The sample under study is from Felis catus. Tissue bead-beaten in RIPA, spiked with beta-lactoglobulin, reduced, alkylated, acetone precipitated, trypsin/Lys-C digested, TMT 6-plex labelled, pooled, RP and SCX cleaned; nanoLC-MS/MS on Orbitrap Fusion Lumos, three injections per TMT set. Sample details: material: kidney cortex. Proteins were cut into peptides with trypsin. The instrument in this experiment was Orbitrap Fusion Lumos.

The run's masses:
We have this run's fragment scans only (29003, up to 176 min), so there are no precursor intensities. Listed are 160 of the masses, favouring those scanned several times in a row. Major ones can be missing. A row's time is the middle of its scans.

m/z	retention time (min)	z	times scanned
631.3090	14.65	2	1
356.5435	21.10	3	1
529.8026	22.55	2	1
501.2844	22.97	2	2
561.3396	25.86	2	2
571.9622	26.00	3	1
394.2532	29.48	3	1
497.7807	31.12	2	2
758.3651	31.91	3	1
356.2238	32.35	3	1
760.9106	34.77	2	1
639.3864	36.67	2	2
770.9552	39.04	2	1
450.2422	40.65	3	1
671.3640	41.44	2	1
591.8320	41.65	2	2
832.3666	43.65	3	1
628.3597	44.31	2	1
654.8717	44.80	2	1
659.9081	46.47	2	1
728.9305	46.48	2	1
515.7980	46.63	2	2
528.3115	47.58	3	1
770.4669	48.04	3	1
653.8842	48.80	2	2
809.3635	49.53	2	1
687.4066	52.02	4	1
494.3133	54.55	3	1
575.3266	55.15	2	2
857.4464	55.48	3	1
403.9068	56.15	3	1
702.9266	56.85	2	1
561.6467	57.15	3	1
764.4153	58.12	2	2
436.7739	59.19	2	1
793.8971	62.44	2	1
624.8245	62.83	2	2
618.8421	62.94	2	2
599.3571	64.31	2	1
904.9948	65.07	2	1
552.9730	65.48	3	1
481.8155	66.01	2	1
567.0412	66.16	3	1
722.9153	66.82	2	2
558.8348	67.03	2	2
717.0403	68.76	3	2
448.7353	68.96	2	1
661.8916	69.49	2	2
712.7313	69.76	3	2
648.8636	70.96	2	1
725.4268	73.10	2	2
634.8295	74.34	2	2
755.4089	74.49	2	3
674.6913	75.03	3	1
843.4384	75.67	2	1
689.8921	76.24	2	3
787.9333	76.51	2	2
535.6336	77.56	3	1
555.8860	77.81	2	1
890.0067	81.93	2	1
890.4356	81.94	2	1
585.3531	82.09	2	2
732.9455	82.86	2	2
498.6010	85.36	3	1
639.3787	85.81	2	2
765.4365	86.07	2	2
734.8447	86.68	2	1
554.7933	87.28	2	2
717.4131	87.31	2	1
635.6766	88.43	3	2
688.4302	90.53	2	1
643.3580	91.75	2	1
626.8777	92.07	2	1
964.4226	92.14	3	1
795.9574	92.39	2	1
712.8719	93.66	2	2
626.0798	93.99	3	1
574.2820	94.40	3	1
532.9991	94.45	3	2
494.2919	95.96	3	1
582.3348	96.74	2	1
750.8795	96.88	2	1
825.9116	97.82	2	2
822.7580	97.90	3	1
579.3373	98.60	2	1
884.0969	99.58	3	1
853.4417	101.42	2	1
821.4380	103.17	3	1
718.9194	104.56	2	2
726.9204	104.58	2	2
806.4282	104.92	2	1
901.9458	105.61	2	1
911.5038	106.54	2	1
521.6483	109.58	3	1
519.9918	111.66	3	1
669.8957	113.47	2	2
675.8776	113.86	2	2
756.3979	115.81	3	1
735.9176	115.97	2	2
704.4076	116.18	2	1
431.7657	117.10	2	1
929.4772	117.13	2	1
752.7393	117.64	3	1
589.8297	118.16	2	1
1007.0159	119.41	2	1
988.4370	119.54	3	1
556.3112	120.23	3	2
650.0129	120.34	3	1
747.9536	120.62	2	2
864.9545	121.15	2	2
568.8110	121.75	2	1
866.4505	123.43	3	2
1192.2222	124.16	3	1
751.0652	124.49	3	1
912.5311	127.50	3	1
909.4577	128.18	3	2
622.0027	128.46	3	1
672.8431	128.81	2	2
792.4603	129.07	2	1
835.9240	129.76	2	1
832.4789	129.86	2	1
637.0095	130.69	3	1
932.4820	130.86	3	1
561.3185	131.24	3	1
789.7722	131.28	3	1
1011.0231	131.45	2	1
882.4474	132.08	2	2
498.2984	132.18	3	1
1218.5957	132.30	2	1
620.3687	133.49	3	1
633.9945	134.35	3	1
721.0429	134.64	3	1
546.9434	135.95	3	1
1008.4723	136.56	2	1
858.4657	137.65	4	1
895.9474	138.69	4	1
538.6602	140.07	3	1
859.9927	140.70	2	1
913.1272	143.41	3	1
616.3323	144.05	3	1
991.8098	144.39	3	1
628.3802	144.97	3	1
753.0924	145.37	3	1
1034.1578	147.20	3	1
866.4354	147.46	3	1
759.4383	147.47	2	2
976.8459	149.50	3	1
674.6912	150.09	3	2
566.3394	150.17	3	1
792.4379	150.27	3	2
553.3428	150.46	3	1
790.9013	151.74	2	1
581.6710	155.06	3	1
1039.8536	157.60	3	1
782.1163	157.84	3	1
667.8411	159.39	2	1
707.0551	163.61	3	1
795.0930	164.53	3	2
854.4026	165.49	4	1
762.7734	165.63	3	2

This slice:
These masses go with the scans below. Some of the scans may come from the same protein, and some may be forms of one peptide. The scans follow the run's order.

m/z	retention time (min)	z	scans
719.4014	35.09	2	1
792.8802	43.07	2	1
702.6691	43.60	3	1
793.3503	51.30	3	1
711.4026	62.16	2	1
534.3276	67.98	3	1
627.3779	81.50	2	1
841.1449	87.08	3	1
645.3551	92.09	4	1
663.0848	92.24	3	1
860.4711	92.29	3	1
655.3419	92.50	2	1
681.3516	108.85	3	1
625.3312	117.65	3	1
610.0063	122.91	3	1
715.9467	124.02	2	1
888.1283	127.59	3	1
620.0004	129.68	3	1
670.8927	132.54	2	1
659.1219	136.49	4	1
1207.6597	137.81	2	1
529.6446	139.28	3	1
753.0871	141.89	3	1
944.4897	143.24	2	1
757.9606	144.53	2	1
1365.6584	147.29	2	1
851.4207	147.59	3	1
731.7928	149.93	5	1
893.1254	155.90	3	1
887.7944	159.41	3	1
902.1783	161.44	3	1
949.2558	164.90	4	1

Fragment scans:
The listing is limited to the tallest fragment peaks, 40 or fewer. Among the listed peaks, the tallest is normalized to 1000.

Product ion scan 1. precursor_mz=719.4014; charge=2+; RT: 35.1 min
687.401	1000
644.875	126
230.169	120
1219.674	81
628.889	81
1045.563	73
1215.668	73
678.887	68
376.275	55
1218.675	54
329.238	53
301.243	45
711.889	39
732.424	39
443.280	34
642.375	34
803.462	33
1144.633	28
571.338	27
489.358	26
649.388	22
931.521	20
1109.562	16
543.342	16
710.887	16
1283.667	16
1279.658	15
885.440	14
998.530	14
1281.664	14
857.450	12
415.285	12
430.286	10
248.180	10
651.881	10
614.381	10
Fragment ions: y1 +K(tmt) at 376.275; y2 +L at 489.358; y3 +C(cam) at 649.388; y7 at 1109.562; b1 +(tmt)-V at 329.238; b2 +N at 443.280; b3 +Q at 571.338; b4 +A at 642.375; y4-CH4SO at 732.424; y5-CH4SO at 803.462; y6-CH4SO at 931.521; y7-CH4SO at 1045.563; b6-CH4SO at 885.440; b7-CH4SO at 998.530; a1 at 301.243; a2 at 415.285; a3 at 543.342; a4 at 614.381; precursor-CH4SO(2+) at 687.401; precursor-NH3(2+) at 710.887; tag ion at 230.169
Best candidate: (tmt)-VNQAM(ox)C(cam)LK(tmt)
Probability: 99%
Runners-up: none in contention
From: L-gulonate 3-dehydrogenase (CRYL1, A0ABI7YSW0)

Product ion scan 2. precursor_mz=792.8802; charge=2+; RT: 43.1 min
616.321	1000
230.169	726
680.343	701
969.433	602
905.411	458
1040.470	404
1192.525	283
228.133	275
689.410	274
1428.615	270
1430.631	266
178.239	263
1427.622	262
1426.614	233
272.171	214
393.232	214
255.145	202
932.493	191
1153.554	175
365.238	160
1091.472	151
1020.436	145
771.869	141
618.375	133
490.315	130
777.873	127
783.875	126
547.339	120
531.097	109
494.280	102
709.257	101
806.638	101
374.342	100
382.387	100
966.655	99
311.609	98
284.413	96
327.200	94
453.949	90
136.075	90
Fragment ions: y2 +PR at 272.171; y5 +ALC(cam) at 616.321; y8 +SSD at 905.411; y9 +D at 1020.436; y10 +A at 1091.472; y11 +T at 1192.525; b1 +(tmt)-Y at 393.232; b2 +T at 494.280; b4 +AD at 680.343; b7 +SSD at 969.433; b8 +A at 1040.470; b9 +L at 1153.554; y2-NH3 at 255.145; a1 at 365.238; precursor-H2O(2+) at 783.875; imm Y at 136.075; tag ion at 230.169
Best candidate: (tmt)-YTADSSDALC(cam)PR
Probability: 99%
Runners-up: none in contention
From: isoleucine--tRNA ligase (IARS2, A0ABI7W322)

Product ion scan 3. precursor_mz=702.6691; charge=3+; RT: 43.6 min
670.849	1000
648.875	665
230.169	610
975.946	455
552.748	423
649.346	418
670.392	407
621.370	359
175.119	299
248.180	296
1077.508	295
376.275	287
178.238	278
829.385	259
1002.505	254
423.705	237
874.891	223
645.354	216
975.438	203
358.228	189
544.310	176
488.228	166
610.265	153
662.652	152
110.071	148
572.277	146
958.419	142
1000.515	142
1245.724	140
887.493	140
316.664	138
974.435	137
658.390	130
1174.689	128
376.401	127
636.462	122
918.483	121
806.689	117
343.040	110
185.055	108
Fragment ions: y1 +R at 175.119; y6(2+) at 423.705; y7 +E at 975.438; y7(2+) at 488.228; y8(2+) +E at 552.748; y9(2+) +D at 610.265; y13(2+) at 874.891; b1 +(tmt)-Q at 358.228; b2 +W at 544.310; b3 +T at 645.354; b5 +LE at 887.493; b6 +D at 1002.505; y4-NH3 at 572.277; y6-NH3 at 829.385; y7-NH3 at 958.419; tag ion at 230.169
Best candidate: (tmt)-QWTLEDEEEQERER
Probability: 99%
Runners-up: none in contention
From: Ladinin-1 (LAD1, A0ABI7W7U8)

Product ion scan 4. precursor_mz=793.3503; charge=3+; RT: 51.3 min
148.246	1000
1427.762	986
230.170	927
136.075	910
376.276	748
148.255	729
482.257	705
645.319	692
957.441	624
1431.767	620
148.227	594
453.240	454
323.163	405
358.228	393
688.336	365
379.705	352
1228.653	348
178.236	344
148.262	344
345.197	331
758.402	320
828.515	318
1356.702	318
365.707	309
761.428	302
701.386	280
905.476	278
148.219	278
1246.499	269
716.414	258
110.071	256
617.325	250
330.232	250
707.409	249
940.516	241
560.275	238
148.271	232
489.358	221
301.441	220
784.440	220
Fragment ions: y5 at 560.275; y6 +Q at 688.336; b1 +(tmt)-D at 345.197; b2 +H at 482.257; b3 +Y at 645.319; b3(2+) at 323.163; b4 +I at 758.402; b4(2+) at 379.705; b5 +F at 905.476; b5(2+) at 453.240; y9-CH4SO at 957.441; a3 at 617.325; imm H at 110.071; imm Y at 136.075; tag ion at 230.170
Best candidate: (tmt)-DHYIFYC(cam)EGEM(ox)QGEQAR
Probability: 90%
Runners-up: none in contention
From: Lipocalin/cytosolic fatty-acid binding domain-containing protein (LOC100533977, A0ABI7Y2H1)

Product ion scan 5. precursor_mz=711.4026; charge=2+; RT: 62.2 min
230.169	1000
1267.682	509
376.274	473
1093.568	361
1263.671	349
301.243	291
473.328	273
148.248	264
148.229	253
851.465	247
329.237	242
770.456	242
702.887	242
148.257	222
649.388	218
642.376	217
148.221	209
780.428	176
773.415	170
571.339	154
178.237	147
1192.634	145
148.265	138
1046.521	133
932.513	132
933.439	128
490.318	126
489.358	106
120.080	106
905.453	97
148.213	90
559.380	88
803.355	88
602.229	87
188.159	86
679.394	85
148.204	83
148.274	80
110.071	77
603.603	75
Compared with scan 1, the neutral mass is about 16.00 Da lighter. Shared peaks include scan 1's b1, b3, b4, y1, y2 and y3. Moved by the same mass: that scan's y7 to 1093.568.
Fragment ions: y1 +K(tmt) at 376.274; y2 +L at 489.358; y3 +C(cam) at 649.388; y4 +M at 780.428; y5 +A at 851.465; y7 +NQ at 1093.568; b1 +(tmt)-V at 329.237; b3 +NQ at 571.339; b4 +A at 642.376; b5 +M at 773.415; b6 +C(cam) at 933.439; b7 +L at 1046.521; a1 at 301.243; a6 at 905.453; precursor-NH3(2+) at 702.887; tag ion at 230.169
Best candidate: (tmt)-VNQAMC(cam)LK(tmt)
Probability: 99%
Runners-up: none in contention
From: L-gulonate 3-dehydrogenase (CRYL1, A0ABI7YSW0)

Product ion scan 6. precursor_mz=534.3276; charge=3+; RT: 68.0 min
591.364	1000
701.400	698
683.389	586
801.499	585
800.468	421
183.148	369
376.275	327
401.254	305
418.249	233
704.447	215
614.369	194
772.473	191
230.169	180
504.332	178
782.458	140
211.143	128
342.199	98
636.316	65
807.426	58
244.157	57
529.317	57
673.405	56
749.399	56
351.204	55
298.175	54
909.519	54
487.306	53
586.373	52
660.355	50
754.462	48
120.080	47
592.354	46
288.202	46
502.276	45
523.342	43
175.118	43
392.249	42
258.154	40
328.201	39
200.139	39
Fragment ions: y1 +K(tmt) at 376.275; y2 +Q at 504.332; y3 +S at 591.364; y4 +I at 704.447; y5 +P at 801.499; y5(2+) at 401.254; b2 +(tmt)-ST at 418.249; b4 +PV at 614.369; b5 +S at 701.400; b6 +V at 800.468; y2-NH3(2+) at 244.157; y5-H2O(2+) at 392.249; b5-H2O at 683.389; b6-H2O at 782.458; a3 at 487.306; a4 at 586.373; a5 at 673.405; a6 at 772.473; int(PI-CO) at 183.148; int(PI) at 211.143; int(TPV) at 298.175; tag ion at 230.169
Best candidate: (tmt)-STPVSVPISQK(tmt)
Probability: 99%
Runners-up: none in contention
From: BRO1 domain-containing protein (PDCD6IP, A0ABI7WEA7)

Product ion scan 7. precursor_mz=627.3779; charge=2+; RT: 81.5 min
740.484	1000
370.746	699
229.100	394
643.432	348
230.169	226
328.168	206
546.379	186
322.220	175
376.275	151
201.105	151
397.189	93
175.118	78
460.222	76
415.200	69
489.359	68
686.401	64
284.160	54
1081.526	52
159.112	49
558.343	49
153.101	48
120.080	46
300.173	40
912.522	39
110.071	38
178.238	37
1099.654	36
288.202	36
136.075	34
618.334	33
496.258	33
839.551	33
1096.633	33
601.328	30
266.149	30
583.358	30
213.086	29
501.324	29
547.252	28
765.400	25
Fragment ions: y1 +K(tmt) at 376.275; y2 +I at 489.359; y3 +G at 546.379; y4 +P at 643.432; y5 +P at 740.484; y5(2+) at 370.746; y6 +V at 839.551; b3 +SVP at 284.160; b4 +M at 415.200; b8 at 765.400; b3-H2O at 266.149; b4-H2O at 397.189; b5-H2O at 496.258; a2 at 159.112; int(PM-CO) at 201.105; int(PM) at 229.100; int(VPM) at 328.168; tag ion at 230.169
Best candidate: SVPMVPPGIK(tmt)
Probability: 99%
Runners-up: none in contention
From: Lumican (LUM, A0ABI7X631)

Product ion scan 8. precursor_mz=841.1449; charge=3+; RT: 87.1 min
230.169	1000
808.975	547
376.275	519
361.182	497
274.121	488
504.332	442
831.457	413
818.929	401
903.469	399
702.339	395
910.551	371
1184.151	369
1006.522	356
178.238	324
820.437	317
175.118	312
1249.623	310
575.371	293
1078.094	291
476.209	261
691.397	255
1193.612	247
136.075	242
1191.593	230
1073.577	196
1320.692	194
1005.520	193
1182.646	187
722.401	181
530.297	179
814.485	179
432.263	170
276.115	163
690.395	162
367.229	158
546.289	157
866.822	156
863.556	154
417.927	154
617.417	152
Fragment ions: y1 +K(tmt) at 376.275; y2 +Q at 504.332; y3 +I at 617.417; y5 +FV at 863.556; y13(2+) at 910.551; y16(2+) +YGD at 1078.094; b1 +(tmt)-H at 367.229; b2 +Y at 530.297; b4 +GD at 702.339; b9(2+) at 722.401; b13(2+) at 903.469; b16(2+) +VIQ at 1073.577; imm Y at 136.075; tag ion at 230.169
Best candidate: (tmt)-HYGDK(tmt)PVGMGGTFVIQK(tmt)
Probability: 99%
Runners-up: none in contention
From: Chromosome 11 open reading frame 54 (CD1H11orf54, A0ABI7XIT2)

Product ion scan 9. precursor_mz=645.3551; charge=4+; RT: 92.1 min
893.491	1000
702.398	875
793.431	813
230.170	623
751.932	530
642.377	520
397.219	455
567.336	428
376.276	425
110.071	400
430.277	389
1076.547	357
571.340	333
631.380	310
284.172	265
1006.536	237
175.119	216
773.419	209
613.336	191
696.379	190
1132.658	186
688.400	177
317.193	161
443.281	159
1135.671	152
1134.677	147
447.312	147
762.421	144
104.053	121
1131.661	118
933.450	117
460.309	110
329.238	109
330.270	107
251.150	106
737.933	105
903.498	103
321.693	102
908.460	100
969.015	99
Relative to scan 5, this peptide measures about 1156.60 Da heavier. Shared peaks include scan 5's b1, b3, b4, b5 and b6.
Fragment ions: y1 +R at 175.119; y3 +AA at 317.193; y4 +L at 430.277; y5 +H at 567.336; y5(2+) at 284.172; y6 +E at 696.379; y7 +P at 793.431; y7(2+) at 397.219; y8 +D at 908.460; y10 +PA at 1076.547; y14(2+) at 903.498; y15(2+) +M at 969.015; b1 +(tmt)-V at 329.238; b2 +N at 443.281; b3 +Q at 571.340; b4 +A at 642.377; b5 +M at 773.419; b6 +C(cam) at 933.450; b8(2+) +LK(tmt) at 702.398; b9(2+) +V at 751.932; b12(2+) +PAD at 893.491; b14(2+) +PE at 1006.536; int(HL) at 251.150; int(C(cam)LK(tmt)) at 631.380; int(MC(cam)LK(tmt)) at 762.421; imm M at 104.053; imm H at 110.071; tag ion at 230.170
Best candidate: (tmt)-VNQAMC(cam)LK(tmt)VPADPEHLAAR
Probability: 99%
Runners-up: none in contention
From: L-gulonate 3-dehydrogenase (CRYL1, A0ABI7YSW0)

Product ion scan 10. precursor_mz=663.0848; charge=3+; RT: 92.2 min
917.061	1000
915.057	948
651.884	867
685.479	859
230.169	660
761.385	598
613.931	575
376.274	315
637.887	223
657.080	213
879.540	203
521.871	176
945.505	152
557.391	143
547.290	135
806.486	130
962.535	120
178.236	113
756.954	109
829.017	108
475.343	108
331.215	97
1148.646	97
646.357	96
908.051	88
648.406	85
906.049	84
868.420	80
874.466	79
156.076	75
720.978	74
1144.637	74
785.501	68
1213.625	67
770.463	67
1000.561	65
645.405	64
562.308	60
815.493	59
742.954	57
Fragment ions: y1 +K(tmt) at 376.274; y2 +V at 475.343; y4 +PL at 685.479; y5(2+) +K(tmt) at 521.871; y6(2+) +A at 557.391; y7(2+) +L at 613.931; y9(2+) +VD at 720.978; y10(2+) +E at 785.501; y11(2+) +S at 829.017; b1 +(tmt)-T at 331.215; b3 +SE at 547.290; b4 +V at 646.357; b5 +D at 761.385; b6 +L at 874.466; b7 +A at 945.505; b8(2+) +K(tmt) at 651.884; b10(2+) +PL at 756.954; b11(2+) +V at 806.486; precursor-H2O(3+) at 657.080; tag ion at 230.169
Best candidate: (tmt)-TSEVDLAK(tmt)PLVK(tmt)
Probability: 99%
Runners-up: none in contention
From: BRO1 domain-containing protein (PDCD6IP, A0ABI7WEA7)

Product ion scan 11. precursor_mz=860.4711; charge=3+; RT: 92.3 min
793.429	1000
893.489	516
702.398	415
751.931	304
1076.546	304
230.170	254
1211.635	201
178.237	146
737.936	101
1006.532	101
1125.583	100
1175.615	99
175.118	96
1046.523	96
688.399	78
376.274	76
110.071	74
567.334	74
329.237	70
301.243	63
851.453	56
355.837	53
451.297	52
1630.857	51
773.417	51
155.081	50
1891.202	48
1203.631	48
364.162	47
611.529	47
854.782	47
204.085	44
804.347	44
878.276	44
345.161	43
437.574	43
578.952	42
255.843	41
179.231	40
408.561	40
Fragment ions: y1 +R at 175.118; y5 at 567.334; y7 +PE at 793.429; y10 +PAD at 1076.546; y11 +V at 1175.615; y18(2+) at 1125.583; b1 +(tmt)-V at 329.237; b5 at 773.417; b7 +C(cam)L at 1046.523; b8(2+) +K(tmt) at 702.398; b9(2+) +V at 751.931; b12(2+) +PAD at 893.489; b14(2+) +PE at 1006.532; a1 at 301.243; int(PEH) at 364.162; imm H at 110.071; tag ion at 230.170
Best candidate: (tmt)-VNQAMC(cam)LK(tmt)VPADPEHLAAR with an M+1 precursor
Probability: 90%
Runners-up: none in contention
From: L-gulonate 3-dehydrogenase (CRYL1, A0ABI7YSW0)

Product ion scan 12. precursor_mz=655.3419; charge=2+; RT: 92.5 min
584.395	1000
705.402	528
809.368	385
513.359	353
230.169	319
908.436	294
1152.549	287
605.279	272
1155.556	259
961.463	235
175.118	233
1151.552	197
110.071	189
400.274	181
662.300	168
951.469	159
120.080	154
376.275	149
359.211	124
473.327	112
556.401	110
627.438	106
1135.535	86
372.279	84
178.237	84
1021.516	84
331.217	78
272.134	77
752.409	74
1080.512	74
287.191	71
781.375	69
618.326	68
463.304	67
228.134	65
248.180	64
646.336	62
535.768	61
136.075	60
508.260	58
Fragment ions: y1 +R at 175.118; y6 at 705.402; y8 +MD at 951.469; b1 +(tmt)-E at 359.211; b3 +MD at 605.279; b4 +G at 662.300; b5 +F at 809.368; b6 +V at 908.436; b7 +L at 1021.516; y2-NH3 at 272.134; a1 at 331.217; a5 at 781.375; precursor-H2O(2+) at 646.336; imm F at 120.080; tag ion at 230.169
Best candidate: (tmt)-EMDGFVLNR
Probability: 99%
Runners-up: none in contention
From: L-gulonate 3-dehydrogenase (CRYL1, A0ABI7YSW0)

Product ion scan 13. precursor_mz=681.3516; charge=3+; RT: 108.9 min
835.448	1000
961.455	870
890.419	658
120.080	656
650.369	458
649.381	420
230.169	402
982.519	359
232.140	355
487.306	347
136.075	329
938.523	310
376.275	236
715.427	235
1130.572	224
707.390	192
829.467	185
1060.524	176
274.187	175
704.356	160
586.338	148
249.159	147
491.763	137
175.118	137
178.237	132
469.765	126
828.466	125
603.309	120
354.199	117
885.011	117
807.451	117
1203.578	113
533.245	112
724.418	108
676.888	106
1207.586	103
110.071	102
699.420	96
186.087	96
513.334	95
Fragment ions: y1 +R at 175.118; y2 +V at 274.187; y5 +AEE at 603.309; y6 +T at 704.356; y8 +GE at 890.419; y9 +A at 961.455; y10 +V at 1060.524; y11 +F at 1207.586; b3 +(tmt)-ASV at 487.306; b4 +Y at 650.369; b5 +G at 707.390; b6 +Q at 835.448; b7 +F at 982.519; a6 at 807.451; int(GQ) at 186.087; imm F at 120.080; imm Y at 136.075; tag ion at 230.169
Best candidate: (tmt)-ASVYGQFVAGETAEEVR
Probability: 99%
Runners-up: none in contention
From: Proline dehydrogenase (PRODH2, A0ABI7WY15)

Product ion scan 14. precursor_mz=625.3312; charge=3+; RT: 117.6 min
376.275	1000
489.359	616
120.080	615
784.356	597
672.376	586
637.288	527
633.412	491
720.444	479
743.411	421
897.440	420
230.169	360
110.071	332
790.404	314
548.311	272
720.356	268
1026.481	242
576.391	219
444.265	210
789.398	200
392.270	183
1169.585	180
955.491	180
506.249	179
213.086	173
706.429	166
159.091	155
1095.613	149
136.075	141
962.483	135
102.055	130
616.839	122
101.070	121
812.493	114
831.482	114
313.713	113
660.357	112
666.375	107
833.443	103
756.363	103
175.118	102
Fragment ions: y1 +K(tmt) at 376.275; y2 +L at 489.359; y3 +S at 576.391; y4 +G at 633.412; y5 +S at 720.444; b2 +(tmt)-EM(ox) at 506.249; b3 +M at 637.288; b4 +F at 784.356; b5 +L at 897.440; b6 +E at 1026.481; y6-NH3 at 831.482; b4-CH4SO at 720.356; b5-CH4SO at 833.443; b6-CH4SO at 962.483; a4 at 756.363; imm Q at 101.070; imm E at 102.055; imm F at 120.080; tag ion at 230.169
Best candidate: (tmt)-EM(ox)MFLEQSGSLK(tmt)
Probability: 95%
Runners-up: none in contention
From: L-gulonate 3-dehydrogenase (CRYL1, A0ABI7YSW0)

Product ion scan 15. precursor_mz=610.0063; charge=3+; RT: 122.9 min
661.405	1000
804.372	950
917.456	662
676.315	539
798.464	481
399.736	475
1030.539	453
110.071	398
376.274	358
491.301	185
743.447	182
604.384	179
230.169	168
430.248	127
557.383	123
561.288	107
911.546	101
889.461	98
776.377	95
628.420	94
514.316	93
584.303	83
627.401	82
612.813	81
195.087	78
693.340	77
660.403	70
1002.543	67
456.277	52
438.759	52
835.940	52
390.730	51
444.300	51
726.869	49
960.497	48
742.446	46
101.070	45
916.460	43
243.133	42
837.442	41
Fragment ions: y1 +K(tmt) at 376.274; y2 +D at 491.301; y3 +L at 604.384; y4 +G at 661.405; y5 +H at 798.464; y5(2+) at 399.736; y6 +L at 911.546; y6(2+) at 456.277; b2 +(tmt)-AE at 430.248; b3 +M at 561.288; b4 +D at 676.315; b5 +Q at 804.372; b6 +I at 917.456; b7 +L at 1030.539; b8(2+) +H at 584.303; b9(2+) +G at 612.813; b11(2+) +LD at 726.869; y5-H2O(2+) at 390.730; a5 at 776.377; a6 at 889.461; a7 at 1002.543; int(HG) at 195.087; imm Q at 101.070; imm H at 110.071; tag ion at 230.169
Best candidate: (tmt)-AEMDQILHGLDK(tmt)
Probability: 99%
Runners-up: none in contention
From: Argininosuccinate lyase (ASL, A0ABI7XTX6)
Likely co-fragmented peptide: (tmt)-ITIADC(cam)GQI [z=2] - b2 at 444.300; b3 at 557.383; b4 at 628.420; b5 at 743.447; b7 at 960.497

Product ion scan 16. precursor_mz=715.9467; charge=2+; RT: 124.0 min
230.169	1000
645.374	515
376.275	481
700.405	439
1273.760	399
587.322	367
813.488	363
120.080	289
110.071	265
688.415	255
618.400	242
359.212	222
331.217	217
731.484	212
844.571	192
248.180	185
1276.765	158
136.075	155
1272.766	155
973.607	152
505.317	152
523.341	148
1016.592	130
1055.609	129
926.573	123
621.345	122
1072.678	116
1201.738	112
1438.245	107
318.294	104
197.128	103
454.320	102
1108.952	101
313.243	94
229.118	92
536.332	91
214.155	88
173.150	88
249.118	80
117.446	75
Fragment ions: y1 +K(tmt) at 376.275; y2 +E at 505.317; y3 +L at 618.400; y4 +I at 731.484; y5 +L at 844.571; y6 +E at 973.607; y7 +V at 1072.678; b1 +(tmt)-E at 359.212; b3 +VE at 587.322; b4 +L at 700.405; b5 +I at 813.488; b6 +L at 926.573; b7 +E at 1055.609; a1 at 331.217; int(VE) at 229.118; tag ion at 230.169
Best candidate: (tmt)-EVELILEK(tmt)
Probability: 99%
Runners-up: none in contention
From: Lipocalin/cytosolic fatty-acid binding domain-containing protein (LOC100533977, A0ABI7Y2H1)

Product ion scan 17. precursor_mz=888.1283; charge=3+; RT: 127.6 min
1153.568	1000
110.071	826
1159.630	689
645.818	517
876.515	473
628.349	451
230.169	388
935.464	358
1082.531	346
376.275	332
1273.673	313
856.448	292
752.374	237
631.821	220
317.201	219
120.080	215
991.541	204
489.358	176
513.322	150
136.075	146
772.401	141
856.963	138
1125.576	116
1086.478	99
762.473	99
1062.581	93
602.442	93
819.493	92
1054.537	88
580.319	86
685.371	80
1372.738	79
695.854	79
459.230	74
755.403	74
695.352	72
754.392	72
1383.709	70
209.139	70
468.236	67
Fragment ions: y1 +K(tmt) at 376.275; y2 +L at 489.358; y3 +L at 602.442; y4 +C(cam) at 762.473; y5 +G at 819.493; y6 +G at 876.515; y7 +D at 991.541; y8 +A at 1062.581; y9 +P at 1159.630; y9(2+) at 580.319; y10 +N at 1273.673; y11 +V at 1372.738; y12(2+) +H at 755.403; b1 +(tmt)-S at 317.201; b3 +PV at 513.322; b4 +N(deam) at 628.349; b5 +G at 685.371; b6 +S at 772.401; b7 +Y at 935.464; b8 +F at 1082.531; b9 +A at 1153.568; b10(2+) +H at 645.818; b11(2+) +V at 695.352; b12(2+) +N at 752.374; b6-H2O at 754.392; a8 at 1054.537; a9 at 1125.576; imm H at 110.071; imm F at 120.080; imm Y at 136.075; tag ion at 230.169; b11(2+)+i at 695.854
Best candidate: (tmt)-SPVN(deam)GSYFAHVNPADGGC(cam)LLK(tmt)
Probability: 99%
Runners-up: none in contention
From: Chromosome 11 open reading frame 54 (CD1H11orf54, A0ABI7XIT2)

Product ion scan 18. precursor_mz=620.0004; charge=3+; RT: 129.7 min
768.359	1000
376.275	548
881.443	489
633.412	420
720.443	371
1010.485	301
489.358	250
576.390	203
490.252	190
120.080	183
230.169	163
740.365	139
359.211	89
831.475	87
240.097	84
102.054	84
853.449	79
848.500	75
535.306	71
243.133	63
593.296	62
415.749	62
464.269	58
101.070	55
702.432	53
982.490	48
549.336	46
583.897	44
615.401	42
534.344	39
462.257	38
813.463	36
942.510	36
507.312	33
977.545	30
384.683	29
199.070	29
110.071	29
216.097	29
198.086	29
Compared with scan 14, the neutral mass is about 15.99 Da lighter. Recurring here: that scan's y1, y2, y3, y4 and y5. Shifted by that mass: that scan's b2 to 490.252, b4 to 768.359, b5 to 881.443, b6 to 1010.485.
Fragment ions: y1 +K(tmt) at 376.275; y2 +L at 489.358; y3 +S at 576.390; y4 +G at 633.412; y5 +S at 720.443; y6 +Q at 848.500; y7 +E at 977.545; b1 +(tmt)-E at 359.211; b2 +M at 490.252; b4 +MF at 768.359; b5 +L at 881.443; b6 +E at 1010.485; y4-H2O at 615.401; y5-H2O at 702.432; y6-NH3 at 831.475; y6-H2O(2+) at 415.749; a2 at 462.257; a3 at 593.296; a4 at 740.365; a5 at 853.449; a6 at 982.490; int(QS-H2O) at 198.086; int(QS) at 216.097; int(LE) at 243.133; imm Q at 101.070; imm E at 102.054; imm F at 120.080; tag ion at 230.169
Best candidate: (tmt)-EMMFLEQSGSLK(tmt)
Probability: 99%
Runners-up: none in contention
From: L-gulonate 3-dehydrogenase (CRYL1, A0ABI7YSW0)

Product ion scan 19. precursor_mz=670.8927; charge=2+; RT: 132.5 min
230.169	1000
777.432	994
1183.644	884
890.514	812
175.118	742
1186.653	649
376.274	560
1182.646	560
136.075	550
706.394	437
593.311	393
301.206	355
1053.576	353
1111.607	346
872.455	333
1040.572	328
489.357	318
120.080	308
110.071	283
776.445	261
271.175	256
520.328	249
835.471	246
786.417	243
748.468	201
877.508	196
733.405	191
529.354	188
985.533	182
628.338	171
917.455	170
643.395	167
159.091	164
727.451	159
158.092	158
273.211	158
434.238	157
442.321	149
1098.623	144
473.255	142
Fragment ions: y1 +R at 175.118; y6 at 748.468; y7 +E at 877.508; y8 +Y at 1040.572; b1 +(tmt)-A at 301.206; b3 +YE at 593.311; b4 +L at 706.394; b5 +A at 777.432; b6 +L at 890.514; b7 +Y at 1053.576; y1-NH3 at 158.092; y2-NH3 at 271.175; y3-NH3 at 434.238; a1 at 273.211; imm Y at 136.075; tag ion at 230.169
Best candidate: (tmt)-AYELALYLR
Probability: 99%
Runners-up: none in contention
From: Profilin (PFN2, A0ABI7Y551)

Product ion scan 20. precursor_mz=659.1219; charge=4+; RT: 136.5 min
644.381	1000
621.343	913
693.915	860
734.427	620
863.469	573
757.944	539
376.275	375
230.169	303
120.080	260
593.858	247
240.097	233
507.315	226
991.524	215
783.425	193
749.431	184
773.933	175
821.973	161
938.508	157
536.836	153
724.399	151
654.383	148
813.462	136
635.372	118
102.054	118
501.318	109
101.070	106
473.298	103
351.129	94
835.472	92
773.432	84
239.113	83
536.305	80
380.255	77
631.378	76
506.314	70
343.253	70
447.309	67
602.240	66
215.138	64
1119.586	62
Fragment ions: y1 +K(tmt) at 376.275; y4(2+) +NIR at 380.255; y6(2+) +LE at 501.318; y7(2+) +A at 536.836; y8(2+) +N at 593.858; y9(2+) +T at 644.381; y10(2+) +V at 693.915; y11(2+) +Q at 757.944; y12(2+) +Q at 821.973; b1 +(tmt)-L at 343.253; b2 +Y at 506.314; b3 +D at 621.343; b4 +I at 734.427; b5 +E at 863.469; b6 +Q at 991.524; b7 +Q at 1119.586; y9-H2O(2+) at 635.372; y11-NH3(2+) at 749.431; y12-NH3(2+) at 813.462; a5 at 835.472; imm Q at 101.070; imm E at 102.054; tag ion at 230.169
Best candidate: (tmt)-LYDIEQQQVTNALENIRK(tmt)
Probability: 99%
Runners-up: none in contention
From: L-gulonate 3-dehydrogenase (CRYL1, A0ABI7YSW0)

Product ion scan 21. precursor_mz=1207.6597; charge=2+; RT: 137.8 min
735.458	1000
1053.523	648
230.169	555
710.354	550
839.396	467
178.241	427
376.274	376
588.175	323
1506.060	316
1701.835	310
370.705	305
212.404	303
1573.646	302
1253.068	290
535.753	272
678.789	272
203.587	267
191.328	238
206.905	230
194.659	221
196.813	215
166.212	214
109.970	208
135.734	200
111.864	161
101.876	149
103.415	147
Fragment ions: y1 +K(tmt) at 376.274; y4 +PVY at 735.458; b4 at 710.354; b5 +E at 839.396; b7 +LT at 1053.523; tag ion at 230.169
Best candidate: (tmt)-TYTDELTPIESTVPVYK(tmt)
Probability: 90%
Runners-up: none in contention
From: NADH dehydrogenase [ubiquinone] iron-sulfur protein 3, mitochondrial (NDUFS3, A0ABI7Y8K6)

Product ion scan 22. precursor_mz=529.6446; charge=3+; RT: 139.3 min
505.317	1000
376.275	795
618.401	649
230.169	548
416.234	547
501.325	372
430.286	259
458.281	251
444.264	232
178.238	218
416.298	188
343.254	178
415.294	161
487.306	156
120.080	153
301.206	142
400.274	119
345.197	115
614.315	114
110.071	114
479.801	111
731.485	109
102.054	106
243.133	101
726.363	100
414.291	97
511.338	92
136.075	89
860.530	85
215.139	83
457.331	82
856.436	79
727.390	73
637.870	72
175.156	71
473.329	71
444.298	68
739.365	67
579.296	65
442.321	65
Fragment ions: y1 +K(tmt) at 376.275; y2 +E at 505.317; y3 +L at 618.401; y4 +I at 731.485; y5 +E at 860.530; y6(2+) +I at 487.306; b6 at 614.315; b7 +I at 727.390; b8 +E at 856.436; imm E at 102.054; tag ion at 230.169
Best candidate: VSEQGLIEILEK(tmt)
Probability: 99%
Runners-up: none in contention
From: Programmed cell death 5 (PDCD5, A0ABI7W7V1)

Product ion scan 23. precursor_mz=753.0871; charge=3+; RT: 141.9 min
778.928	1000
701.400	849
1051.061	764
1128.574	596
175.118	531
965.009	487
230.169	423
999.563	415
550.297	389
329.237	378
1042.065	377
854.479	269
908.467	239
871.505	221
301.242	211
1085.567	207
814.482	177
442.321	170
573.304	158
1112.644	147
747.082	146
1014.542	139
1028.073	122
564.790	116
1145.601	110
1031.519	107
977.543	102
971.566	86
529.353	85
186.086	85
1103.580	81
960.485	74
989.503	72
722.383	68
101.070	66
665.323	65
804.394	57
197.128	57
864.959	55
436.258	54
Fragment ions: y1 +R at 175.118; y4 +FVE at 550.297; y5 +D at 665.323; y10 at 1145.601; y10(2+) at 573.304; y13(2+) +GQL at 722.383; y14(2+) +L at 778.928; y16(2+) +GD at 864.959; y17(2+) +S at 908.467; y18(2+) +L at 965.009; b1 +(tmt)-V at 329.237; b2 +L at 442.321; b3 +S at 529.353; b5 +GD at 701.400; b6 +L at 814.482; b7 +G at 871.505; b8 +Q at 999.563; b9 +L at 1112.644; b15(2+) at 854.479; b17(2+) +FV at 977.543; b18(2+) +E at 1042.065; y6-NH3 at 804.394; y8-NH3 at 960.485; y9-NH3 at 1031.519; y10-NH3 at 1128.574; y10-NH3(2+) at 564.790; a1 at 301.242; a8 at 971.566; precursor-H2O(3+) at 747.082; int(GQ) at 186.086; imm Q at 101.070; tag ion at 230.169
Best candidate: (tmt)-VLSGDLGQLPAGVRDFVER
Probability: 99%
Runners-up: none in contention
From: phosphoenolpyruvate carboxykinase (GTP) (PCK2, A0ABI7ZXR9)

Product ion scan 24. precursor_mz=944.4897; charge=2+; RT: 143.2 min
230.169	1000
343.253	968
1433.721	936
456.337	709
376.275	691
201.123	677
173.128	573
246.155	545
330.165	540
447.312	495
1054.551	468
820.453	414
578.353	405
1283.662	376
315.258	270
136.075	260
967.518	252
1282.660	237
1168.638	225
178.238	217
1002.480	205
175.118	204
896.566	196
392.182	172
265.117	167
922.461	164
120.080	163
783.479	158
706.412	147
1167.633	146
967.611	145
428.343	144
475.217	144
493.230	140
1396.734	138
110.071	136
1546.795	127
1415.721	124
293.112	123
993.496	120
Fragment ions: y1 +K(tmt) at 376.275; y2 +A at 447.312; y3 +M at 578.353; y4 +Q at 706.412; y5 +N at 820.453; y6 +F at 967.518; y7 +S at 1054.551; y8 +L at 1167.633; y9 +D at 1282.660; b2 +SL at 201.123; b3 +E at 330.165; b4 +Y at 493.230; b4-H2O at 475.217; a2 at 173.128; int(EY-CO) at 265.117; int(EY) at 293.112; int(YLD) at 392.182; imm F at 120.080; imm Y at 136.075; tag ion at 230.169
Best candidate: SLEYLDLSFNQMAK(tmt)
Probability: 99%
Runners-up: none in contention
From: Lumican (LUM, A0ABI7X631)

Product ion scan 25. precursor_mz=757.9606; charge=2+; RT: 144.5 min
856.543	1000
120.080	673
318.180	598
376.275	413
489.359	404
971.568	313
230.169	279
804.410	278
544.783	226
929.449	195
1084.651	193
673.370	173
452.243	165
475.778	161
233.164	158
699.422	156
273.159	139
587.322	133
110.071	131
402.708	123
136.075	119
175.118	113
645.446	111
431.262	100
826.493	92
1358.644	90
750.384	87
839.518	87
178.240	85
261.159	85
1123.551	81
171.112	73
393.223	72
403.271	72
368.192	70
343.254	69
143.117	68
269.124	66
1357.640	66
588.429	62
Fragment ions: y1 +K(tmt) at 376.275; y2 +I at 489.359; y3 +V at 588.429; y4 +G at 645.446; y6 +PN at 856.543; y7 +D at 971.568; y8 +I at 1084.651; b2 +GL at 171.112; b3 +F at 318.180; b4 +I at 431.262; y6-NH3 at 839.518; a2 at 143.117; a4 at 403.271; int(LF-CO) at 233.164; int(LF) at 261.159; int(PNG) at 269.124; int(PNGV) at 368.192; imm F at 120.080; tag ion at 230.169
Best candidate: GLFIIDPNGVIK(tmt)
Probability: 99%
Runners-up: none in contention
From: Thioredoxin-dependent peroxide reductase, mitochondrial (PRDX3, A0ABI7WRS3)

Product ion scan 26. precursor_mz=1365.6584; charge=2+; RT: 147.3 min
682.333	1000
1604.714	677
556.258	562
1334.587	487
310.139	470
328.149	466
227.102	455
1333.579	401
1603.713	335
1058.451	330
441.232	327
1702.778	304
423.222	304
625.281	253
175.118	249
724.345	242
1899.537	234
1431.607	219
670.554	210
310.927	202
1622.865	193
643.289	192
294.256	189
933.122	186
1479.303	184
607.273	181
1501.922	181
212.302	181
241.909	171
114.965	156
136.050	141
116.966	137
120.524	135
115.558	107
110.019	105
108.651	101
Fragment ions: none made
Best candidate: none found

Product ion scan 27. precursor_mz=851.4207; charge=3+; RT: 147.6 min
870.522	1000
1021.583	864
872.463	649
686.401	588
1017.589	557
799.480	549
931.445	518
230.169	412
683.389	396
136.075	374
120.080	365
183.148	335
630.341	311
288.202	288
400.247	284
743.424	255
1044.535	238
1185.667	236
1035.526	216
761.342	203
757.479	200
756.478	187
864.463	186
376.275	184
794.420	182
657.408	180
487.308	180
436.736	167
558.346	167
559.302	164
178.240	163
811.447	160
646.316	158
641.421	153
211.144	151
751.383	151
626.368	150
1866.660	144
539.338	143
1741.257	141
Fragment ions: y2 +LR at 288.202; y5 +QDD at 646.316; y6 +D at 761.342; y8 +GL at 931.445; y9 +L at 1044.535; b3 +(tmt)-SNQ at 559.302; b4 +A at 630.341; b5 +L at 743.424; b6 +E at 872.463; b7 +Y at 1035.526; imm Y at 136.075; tag ion at 230.169
Best candidate: (tmt)-SNQALEYC(cam)AELLGLDQDDLR
Probability: 99%
Runners-up: none in contention
From: Unconventional myosin-VI (MYO6, A0ABI7XDY8)

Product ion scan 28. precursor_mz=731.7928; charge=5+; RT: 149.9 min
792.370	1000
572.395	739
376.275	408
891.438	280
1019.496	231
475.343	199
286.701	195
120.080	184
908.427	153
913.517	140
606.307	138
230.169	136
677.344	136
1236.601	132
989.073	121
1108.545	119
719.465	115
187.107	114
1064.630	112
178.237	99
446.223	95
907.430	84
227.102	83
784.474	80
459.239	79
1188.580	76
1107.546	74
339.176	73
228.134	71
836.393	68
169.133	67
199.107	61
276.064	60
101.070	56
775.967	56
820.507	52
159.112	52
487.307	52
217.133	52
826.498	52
Fragment ions: y1 +K(tmt) at 376.275; y2 +V at 475.343; y3 +P at 572.395; y3(2+) at 286.701; y4 +F at 719.465; y5 +T at 820.507; y7 +PF at 1064.630; y9(2+) +K(tmt)E at 775.967; y10(2+) +T at 826.498; y13(2+) +PDL at 989.073; b2 +(tmt)-DN at 459.239; b3 +F at 606.307; b4 +A at 677.344; b5 +D at 792.370; b6 +V at 891.438; b7 +Q at 1019.496; b9-NH3 at 1188.580; int(VS-CO) at 159.112; int(VS) at 187.107; int(EP-CO) at 199.107; int(EP) at 227.102; int(VQ) at 228.134; int(DC(cam)) at 276.064; int(K(tmt)E) at 487.307; int(PDLTK(tmt)) at 784.474; int(PDLTK(tmt)E) at 913.517; imm Q at 101.070; imm F at 120.080; tag ion at 230.169
Best candidate: (tmt)-DNFADVQVSVVDC(cam)PDLTK(tmt)EPFTFPVK(tmt)
Probability: 99%
Runners-up: none in contention
From: Chromosome 11 open reading frame 54 (CD1H11orf54, A0ABI7XIT2)

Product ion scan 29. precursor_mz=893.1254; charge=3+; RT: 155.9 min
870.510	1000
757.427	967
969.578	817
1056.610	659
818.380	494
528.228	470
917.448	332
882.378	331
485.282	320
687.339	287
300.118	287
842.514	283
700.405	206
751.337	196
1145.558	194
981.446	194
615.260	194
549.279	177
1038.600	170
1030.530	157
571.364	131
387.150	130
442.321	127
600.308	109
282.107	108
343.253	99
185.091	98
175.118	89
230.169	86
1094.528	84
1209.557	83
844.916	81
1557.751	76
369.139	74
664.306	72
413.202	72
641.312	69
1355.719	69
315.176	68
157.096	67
Fragment ions: y1 +R at 175.118; y5 at 549.279; y6 +D at 664.306; y7 +S at 751.337; y8 +M at 882.378; y9 +V at 981.446; y10 +L at 1094.528; y11 +D at 1209.557; b1 +(tmt)-L at 343.253; b2 +V at 442.321; b3 +E at 571.364; b4 +E at 700.405; b5 +G at 757.427; b6 +I at 870.510; b7 +V at 969.578; b8 +S at 1056.610; b11 +PSD at 1355.719; y3-CH4SO at 315.176; y5-CH4SO at 485.282; y6-CH4SO at 600.308; y7-CH4SO at 687.339; y8-CH4SO at 818.380; y9-CH4SO at 917.448; y10-CH4SO at 1030.530; y11-CH4SO at 1145.558; y15-CH4SO at 1557.751; b8-H2O at 1038.600; a6 at 842.514; int(SP-CO) at 157.096; int(SP) at 185.091; int(PSD-H2O) at 282.107; int(PSD) at 300.118; int(SPSD) at 387.150; int(PSDL) at 413.202; int(PSDLD) at 528.228; int(PSDLDL) at 641.312; tag ion at 230.169
Best candidate: (tmt)-LVEEGIVSPSDLDLVMSDGLGM(ox)R
Probability: 99%
Runners-up: none in contention
From: L-gulonate 3-dehydrogenase (CRYL1, A0ABI7YSW0)

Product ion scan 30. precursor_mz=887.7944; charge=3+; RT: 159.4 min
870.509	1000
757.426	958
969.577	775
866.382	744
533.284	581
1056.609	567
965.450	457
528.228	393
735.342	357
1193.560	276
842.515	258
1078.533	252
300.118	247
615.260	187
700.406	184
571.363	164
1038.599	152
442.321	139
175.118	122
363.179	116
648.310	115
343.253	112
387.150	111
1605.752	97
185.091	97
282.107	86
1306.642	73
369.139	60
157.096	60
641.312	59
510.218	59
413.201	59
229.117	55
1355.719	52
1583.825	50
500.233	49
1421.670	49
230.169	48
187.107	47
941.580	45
Relative to scan 29, the neutral mass is about 15.99 Da lighter. The peaks in common include that scan's b3, b4, b5, b6, b7, b8, b11 and y1. Moved by the same mass: scan 29's y5 to 533.284, y6 to 648.310, y7 to 735.342, y8 to 866.382, y9 to 965.450.
Fragment ions: y1 +R at 175.118; y3 +GM at 363.179; y5 +GL at 533.284; y6 +D at 648.310; y7 +S at 735.342; y8 +M at 866.382; y9 +V at 965.450; y10 +L at 1078.533; y11 +D at 1193.560; y12 +L at 1306.642; y13 +D at 1421.670; y15 +PS at 1605.752; b1 +(tmt)-L at 343.253; b2 +V at 442.321; b3 +E at 571.363; b4 +E at 700.406; b5 +G at 757.426; b6 +I at 870.509; b7 +V at 969.577; b8 +S at 1056.609; b11 +PSD at 1355.719; b13 +LD at 1583.825; b8-H2O at 1038.599; a6 at 842.515; a7 at 941.580; int(SP-CO) at 157.096; int(SP) at 185.091; int(VS) at 187.107; int(VE) at 229.117; int(PSD-H2O) at 282.107; int(PSD) at 300.118; int(SPSD) at 387.150; int(PSDL) at 413.201; int(PSDLD) at 528.228; int(PSDLDL) at 641.312; tag ion at 230.169
Best candidate: (tmt)-LVEEGIVSPSDLDLVMSDGLGMR
Probability: 99%
Runners-up: none in contention
From: L-gulonate 3-dehydrogenase (CRYL1, A0ABI7YSW0)

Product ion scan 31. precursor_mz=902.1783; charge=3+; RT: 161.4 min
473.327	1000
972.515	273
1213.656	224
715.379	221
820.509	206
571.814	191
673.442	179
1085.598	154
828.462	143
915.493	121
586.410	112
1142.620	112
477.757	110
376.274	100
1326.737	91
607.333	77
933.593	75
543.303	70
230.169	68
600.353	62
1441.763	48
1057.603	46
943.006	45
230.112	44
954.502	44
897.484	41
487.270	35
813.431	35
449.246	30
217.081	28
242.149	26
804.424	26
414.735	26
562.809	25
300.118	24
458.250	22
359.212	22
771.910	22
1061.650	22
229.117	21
Fragment ions: y1 +K(tmt) at 376.274; y2 +P at 473.327; y3 +L at 586.410; y4 +S at 673.442; y5 +F at 820.509; y6 +L at 933.593; y7 +Q at 1061.650; b1 +(tmt)-E at 359.212; b3 +GA at 487.270; b4 +L at 600.353; b5 +D at 715.379; b6 +L at 828.462; b7 +S at 915.493; b8 +G at 972.515; b9 +L at 1085.598; b10 +G at 1142.620; b11 +A at 1213.656; b12 +I at 1326.737; b13 +D at 1441.763; b7-H2O at 897.484; b8-H2O at 954.502; a9 at 1057.603; int(DT) at 217.081; int(LD) at 229.117; int(TQ) at 230.112; int(QL) at 242.149; tag ion at 230.169
Best candidate: (tmt)-EGALDLSGLGAIDTTQLFSLPK(tmt)
Probability: 99%
Runners-up: none in contention
From: phosphoenolpyruvate carboxykinase (GTP) (PCK2, A0ABI7ZXR9)

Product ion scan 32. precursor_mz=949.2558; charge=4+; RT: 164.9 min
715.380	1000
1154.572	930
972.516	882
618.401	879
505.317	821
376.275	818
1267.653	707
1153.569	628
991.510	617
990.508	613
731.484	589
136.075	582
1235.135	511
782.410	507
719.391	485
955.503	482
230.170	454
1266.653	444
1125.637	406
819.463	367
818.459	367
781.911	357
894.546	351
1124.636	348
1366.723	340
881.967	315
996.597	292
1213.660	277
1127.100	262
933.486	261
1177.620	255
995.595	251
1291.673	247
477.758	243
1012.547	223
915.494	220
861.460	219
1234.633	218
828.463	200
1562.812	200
Compared with scan 31, this peptide measures about 1089.48 Da heavier. Recurring here: scan 31's b5, b6, b7, b8 and b11. Moved by the same mass: that scan's y2 to 1562.812 (y10 here).
Fragment ions: y10 at 1562.812; y10(2+) at 781.911; y12(2+) +SL at 881.967; y13(2+) +F at 955.503; y18(2+) at 1234.633; b5 at 715.380; b6 +L at 828.463; b7 +S at 915.494; b8 +G at 972.516; b11 +LGA at 1213.660; tag ion at 230.170; y10(2+)+i at 782.410; y18(2+)+i at 1235.135
Best candidate: (tmt)-EGALDLSGLGAIDTTQLFSLPK(tmt)DFWEQEVR
Probability: 90%
Runners-up: none in contention
From: phosphoenolpyruvate carboxykinase (GTP) (PCK2, A0ABI7ZXR9)

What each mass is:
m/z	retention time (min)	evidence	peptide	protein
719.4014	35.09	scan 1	(tmt)-VNQAM(ox)C(cam)LK(tmt)	CRYL1
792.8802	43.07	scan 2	(tmt)-YTADSSDALC(cam)PR	IARS2
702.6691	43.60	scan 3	(tmt)-QWTLEDEEEQERER	LAD1
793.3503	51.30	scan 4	(tmt)-DHYIFYC(cam)EGEM(ox)QGEQAR	Lipocalin/cytosolic fatty-acid binding domain-containing protein (A0ABI7Y2H1)
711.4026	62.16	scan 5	(tmt)-VNQAMC(cam)LK(tmt)	CRYL1
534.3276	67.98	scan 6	(tmt)-STPVSVPISQK(tmt)	PDCD6IP
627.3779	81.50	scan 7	SVPMVPPGIK(tmt)	LUM
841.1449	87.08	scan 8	(tmt)-HYGDK(tmt)PVGMGGTFVIQK(tmt)	CD1H11orf54
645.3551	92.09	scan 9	(tmt)-VNQAMC(cam)LK(tmt)VPADPEHLAAR	CRYL1
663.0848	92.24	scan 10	(tmt)-TSEVDLAK(tmt)PLVK(tmt)	PDCD6IP
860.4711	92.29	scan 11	(tmt)-VNQAMC(cam)LK(tmt)VPADPEHLAAR with an M+1 precursor	CRYL1
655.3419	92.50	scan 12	(tmt)-EMDGFVLNR	CRYL1
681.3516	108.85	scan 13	(tmt)-ASVYGQFVAGETAEEVR	PRODH2
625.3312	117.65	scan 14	(tmt)-EM(ox)MFLEQSGSLK(tmt)	CRYL1
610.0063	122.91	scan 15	(tmt)-AEMDQILHGLDK(tmt)	ASL
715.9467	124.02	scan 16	(tmt)-EVELILEK(tmt)	Lipocalin/cytosolic fatty-acid binding domain-containing protein (A0ABI7Y2H1)
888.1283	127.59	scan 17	(tmt)-SPVN(deam)GSYFAHVNPADGGC(cam)LLK(tmt)	CD1H11orf54
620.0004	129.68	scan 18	(tmt)-EMMFLEQSGSLK(tmt)	CRYL1
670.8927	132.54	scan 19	(tmt)-AYELALYLR	PFN2
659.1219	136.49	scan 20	(tmt)-LYDIEQQQVTNALENIRK(tmt)	CRYL1
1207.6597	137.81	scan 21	(tmt)-TYTDELTPIESTVPVYK(tmt)	NDUFS3
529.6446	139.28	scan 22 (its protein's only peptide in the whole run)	VSEQGLIEILEK(tmt)	PDCD5 (rests on one peptide)
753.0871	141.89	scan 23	(tmt)-VLSGDLGQLPAGVRDFVER	PCK2
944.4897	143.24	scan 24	SLEYLDLSFNQMAK(tmt)	LUM
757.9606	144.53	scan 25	GLFIIDPNGVIK(tmt)	PRDX3
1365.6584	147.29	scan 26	unknown	-
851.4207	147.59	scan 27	(tmt)-SNQALEYC(cam)AELLGLDQDDLR	MYO6
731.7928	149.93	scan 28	(tmt)-DNFADVQVSVVDC(cam)PDLTK(tmt)EPFTFPVK(tmt)	CD1H11orf54
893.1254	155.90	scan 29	(tmt)-LVEEGIVSPSDLDLVMSDGLGM(ox)R	CRYL1
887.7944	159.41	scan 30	(tmt)-LVEEGIVSPSDLDLVMSDGLGMR	CRYL1
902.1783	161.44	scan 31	(tmt)-EGALDLSGLGAIDTTQLFSLPK(tmt)	PCK2
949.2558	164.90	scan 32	(tmt)-EGALDLSGLGAIDTTQLFSLPK(tmt)DFWEQEVR	PCK2

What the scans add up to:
- Scans 1, 5, 9, 11, 12, 14, 18, 20, 29 and 30: 6 peptides of L-gulonate 3-dehydrogenase (CRYL1, A0ABI7YSW0). These scans cover residues 34-63, 189-197, 209-231 and 280-298 of its 319 residues.
- Scans 4 and 16: 2 peptides of Lipocalin/cytosolic fatty-acid binding domain-containing protein (LOC100533977, A0ABI7Y2H1). These scans cover residues 81-88 and 113-129 of its 396 residues.
- Scans 6 and 10: 2 peptides of BRO1 domain-containing protein (PDCD6IP, A0ABI7WEA7). These scans cover residues 12-23 and 340-350 of its 890 residues.
- Scans 7 and 24: 2 peptides of Lumican (LUM, A0ABI7X631). These scans cover residues 61-70 and 186-199 of its 401 residues.
- Scans 8, 17 and 28: 3 peptides of Chromosome 11 open reading frame 54 (CD1H11orf54, A0ABI7XIT2). These scans cover residues 9-34, 106-126 and 178-194 of its 298 residues.
- Scans 23, 31 and 32: 3 peptides of phosphoenolpyruvate carboxykinase (GTP) (PCK2, A0ABI7ZXR9). These scans cover residues 32-50 and 579-608 of its 640 residues.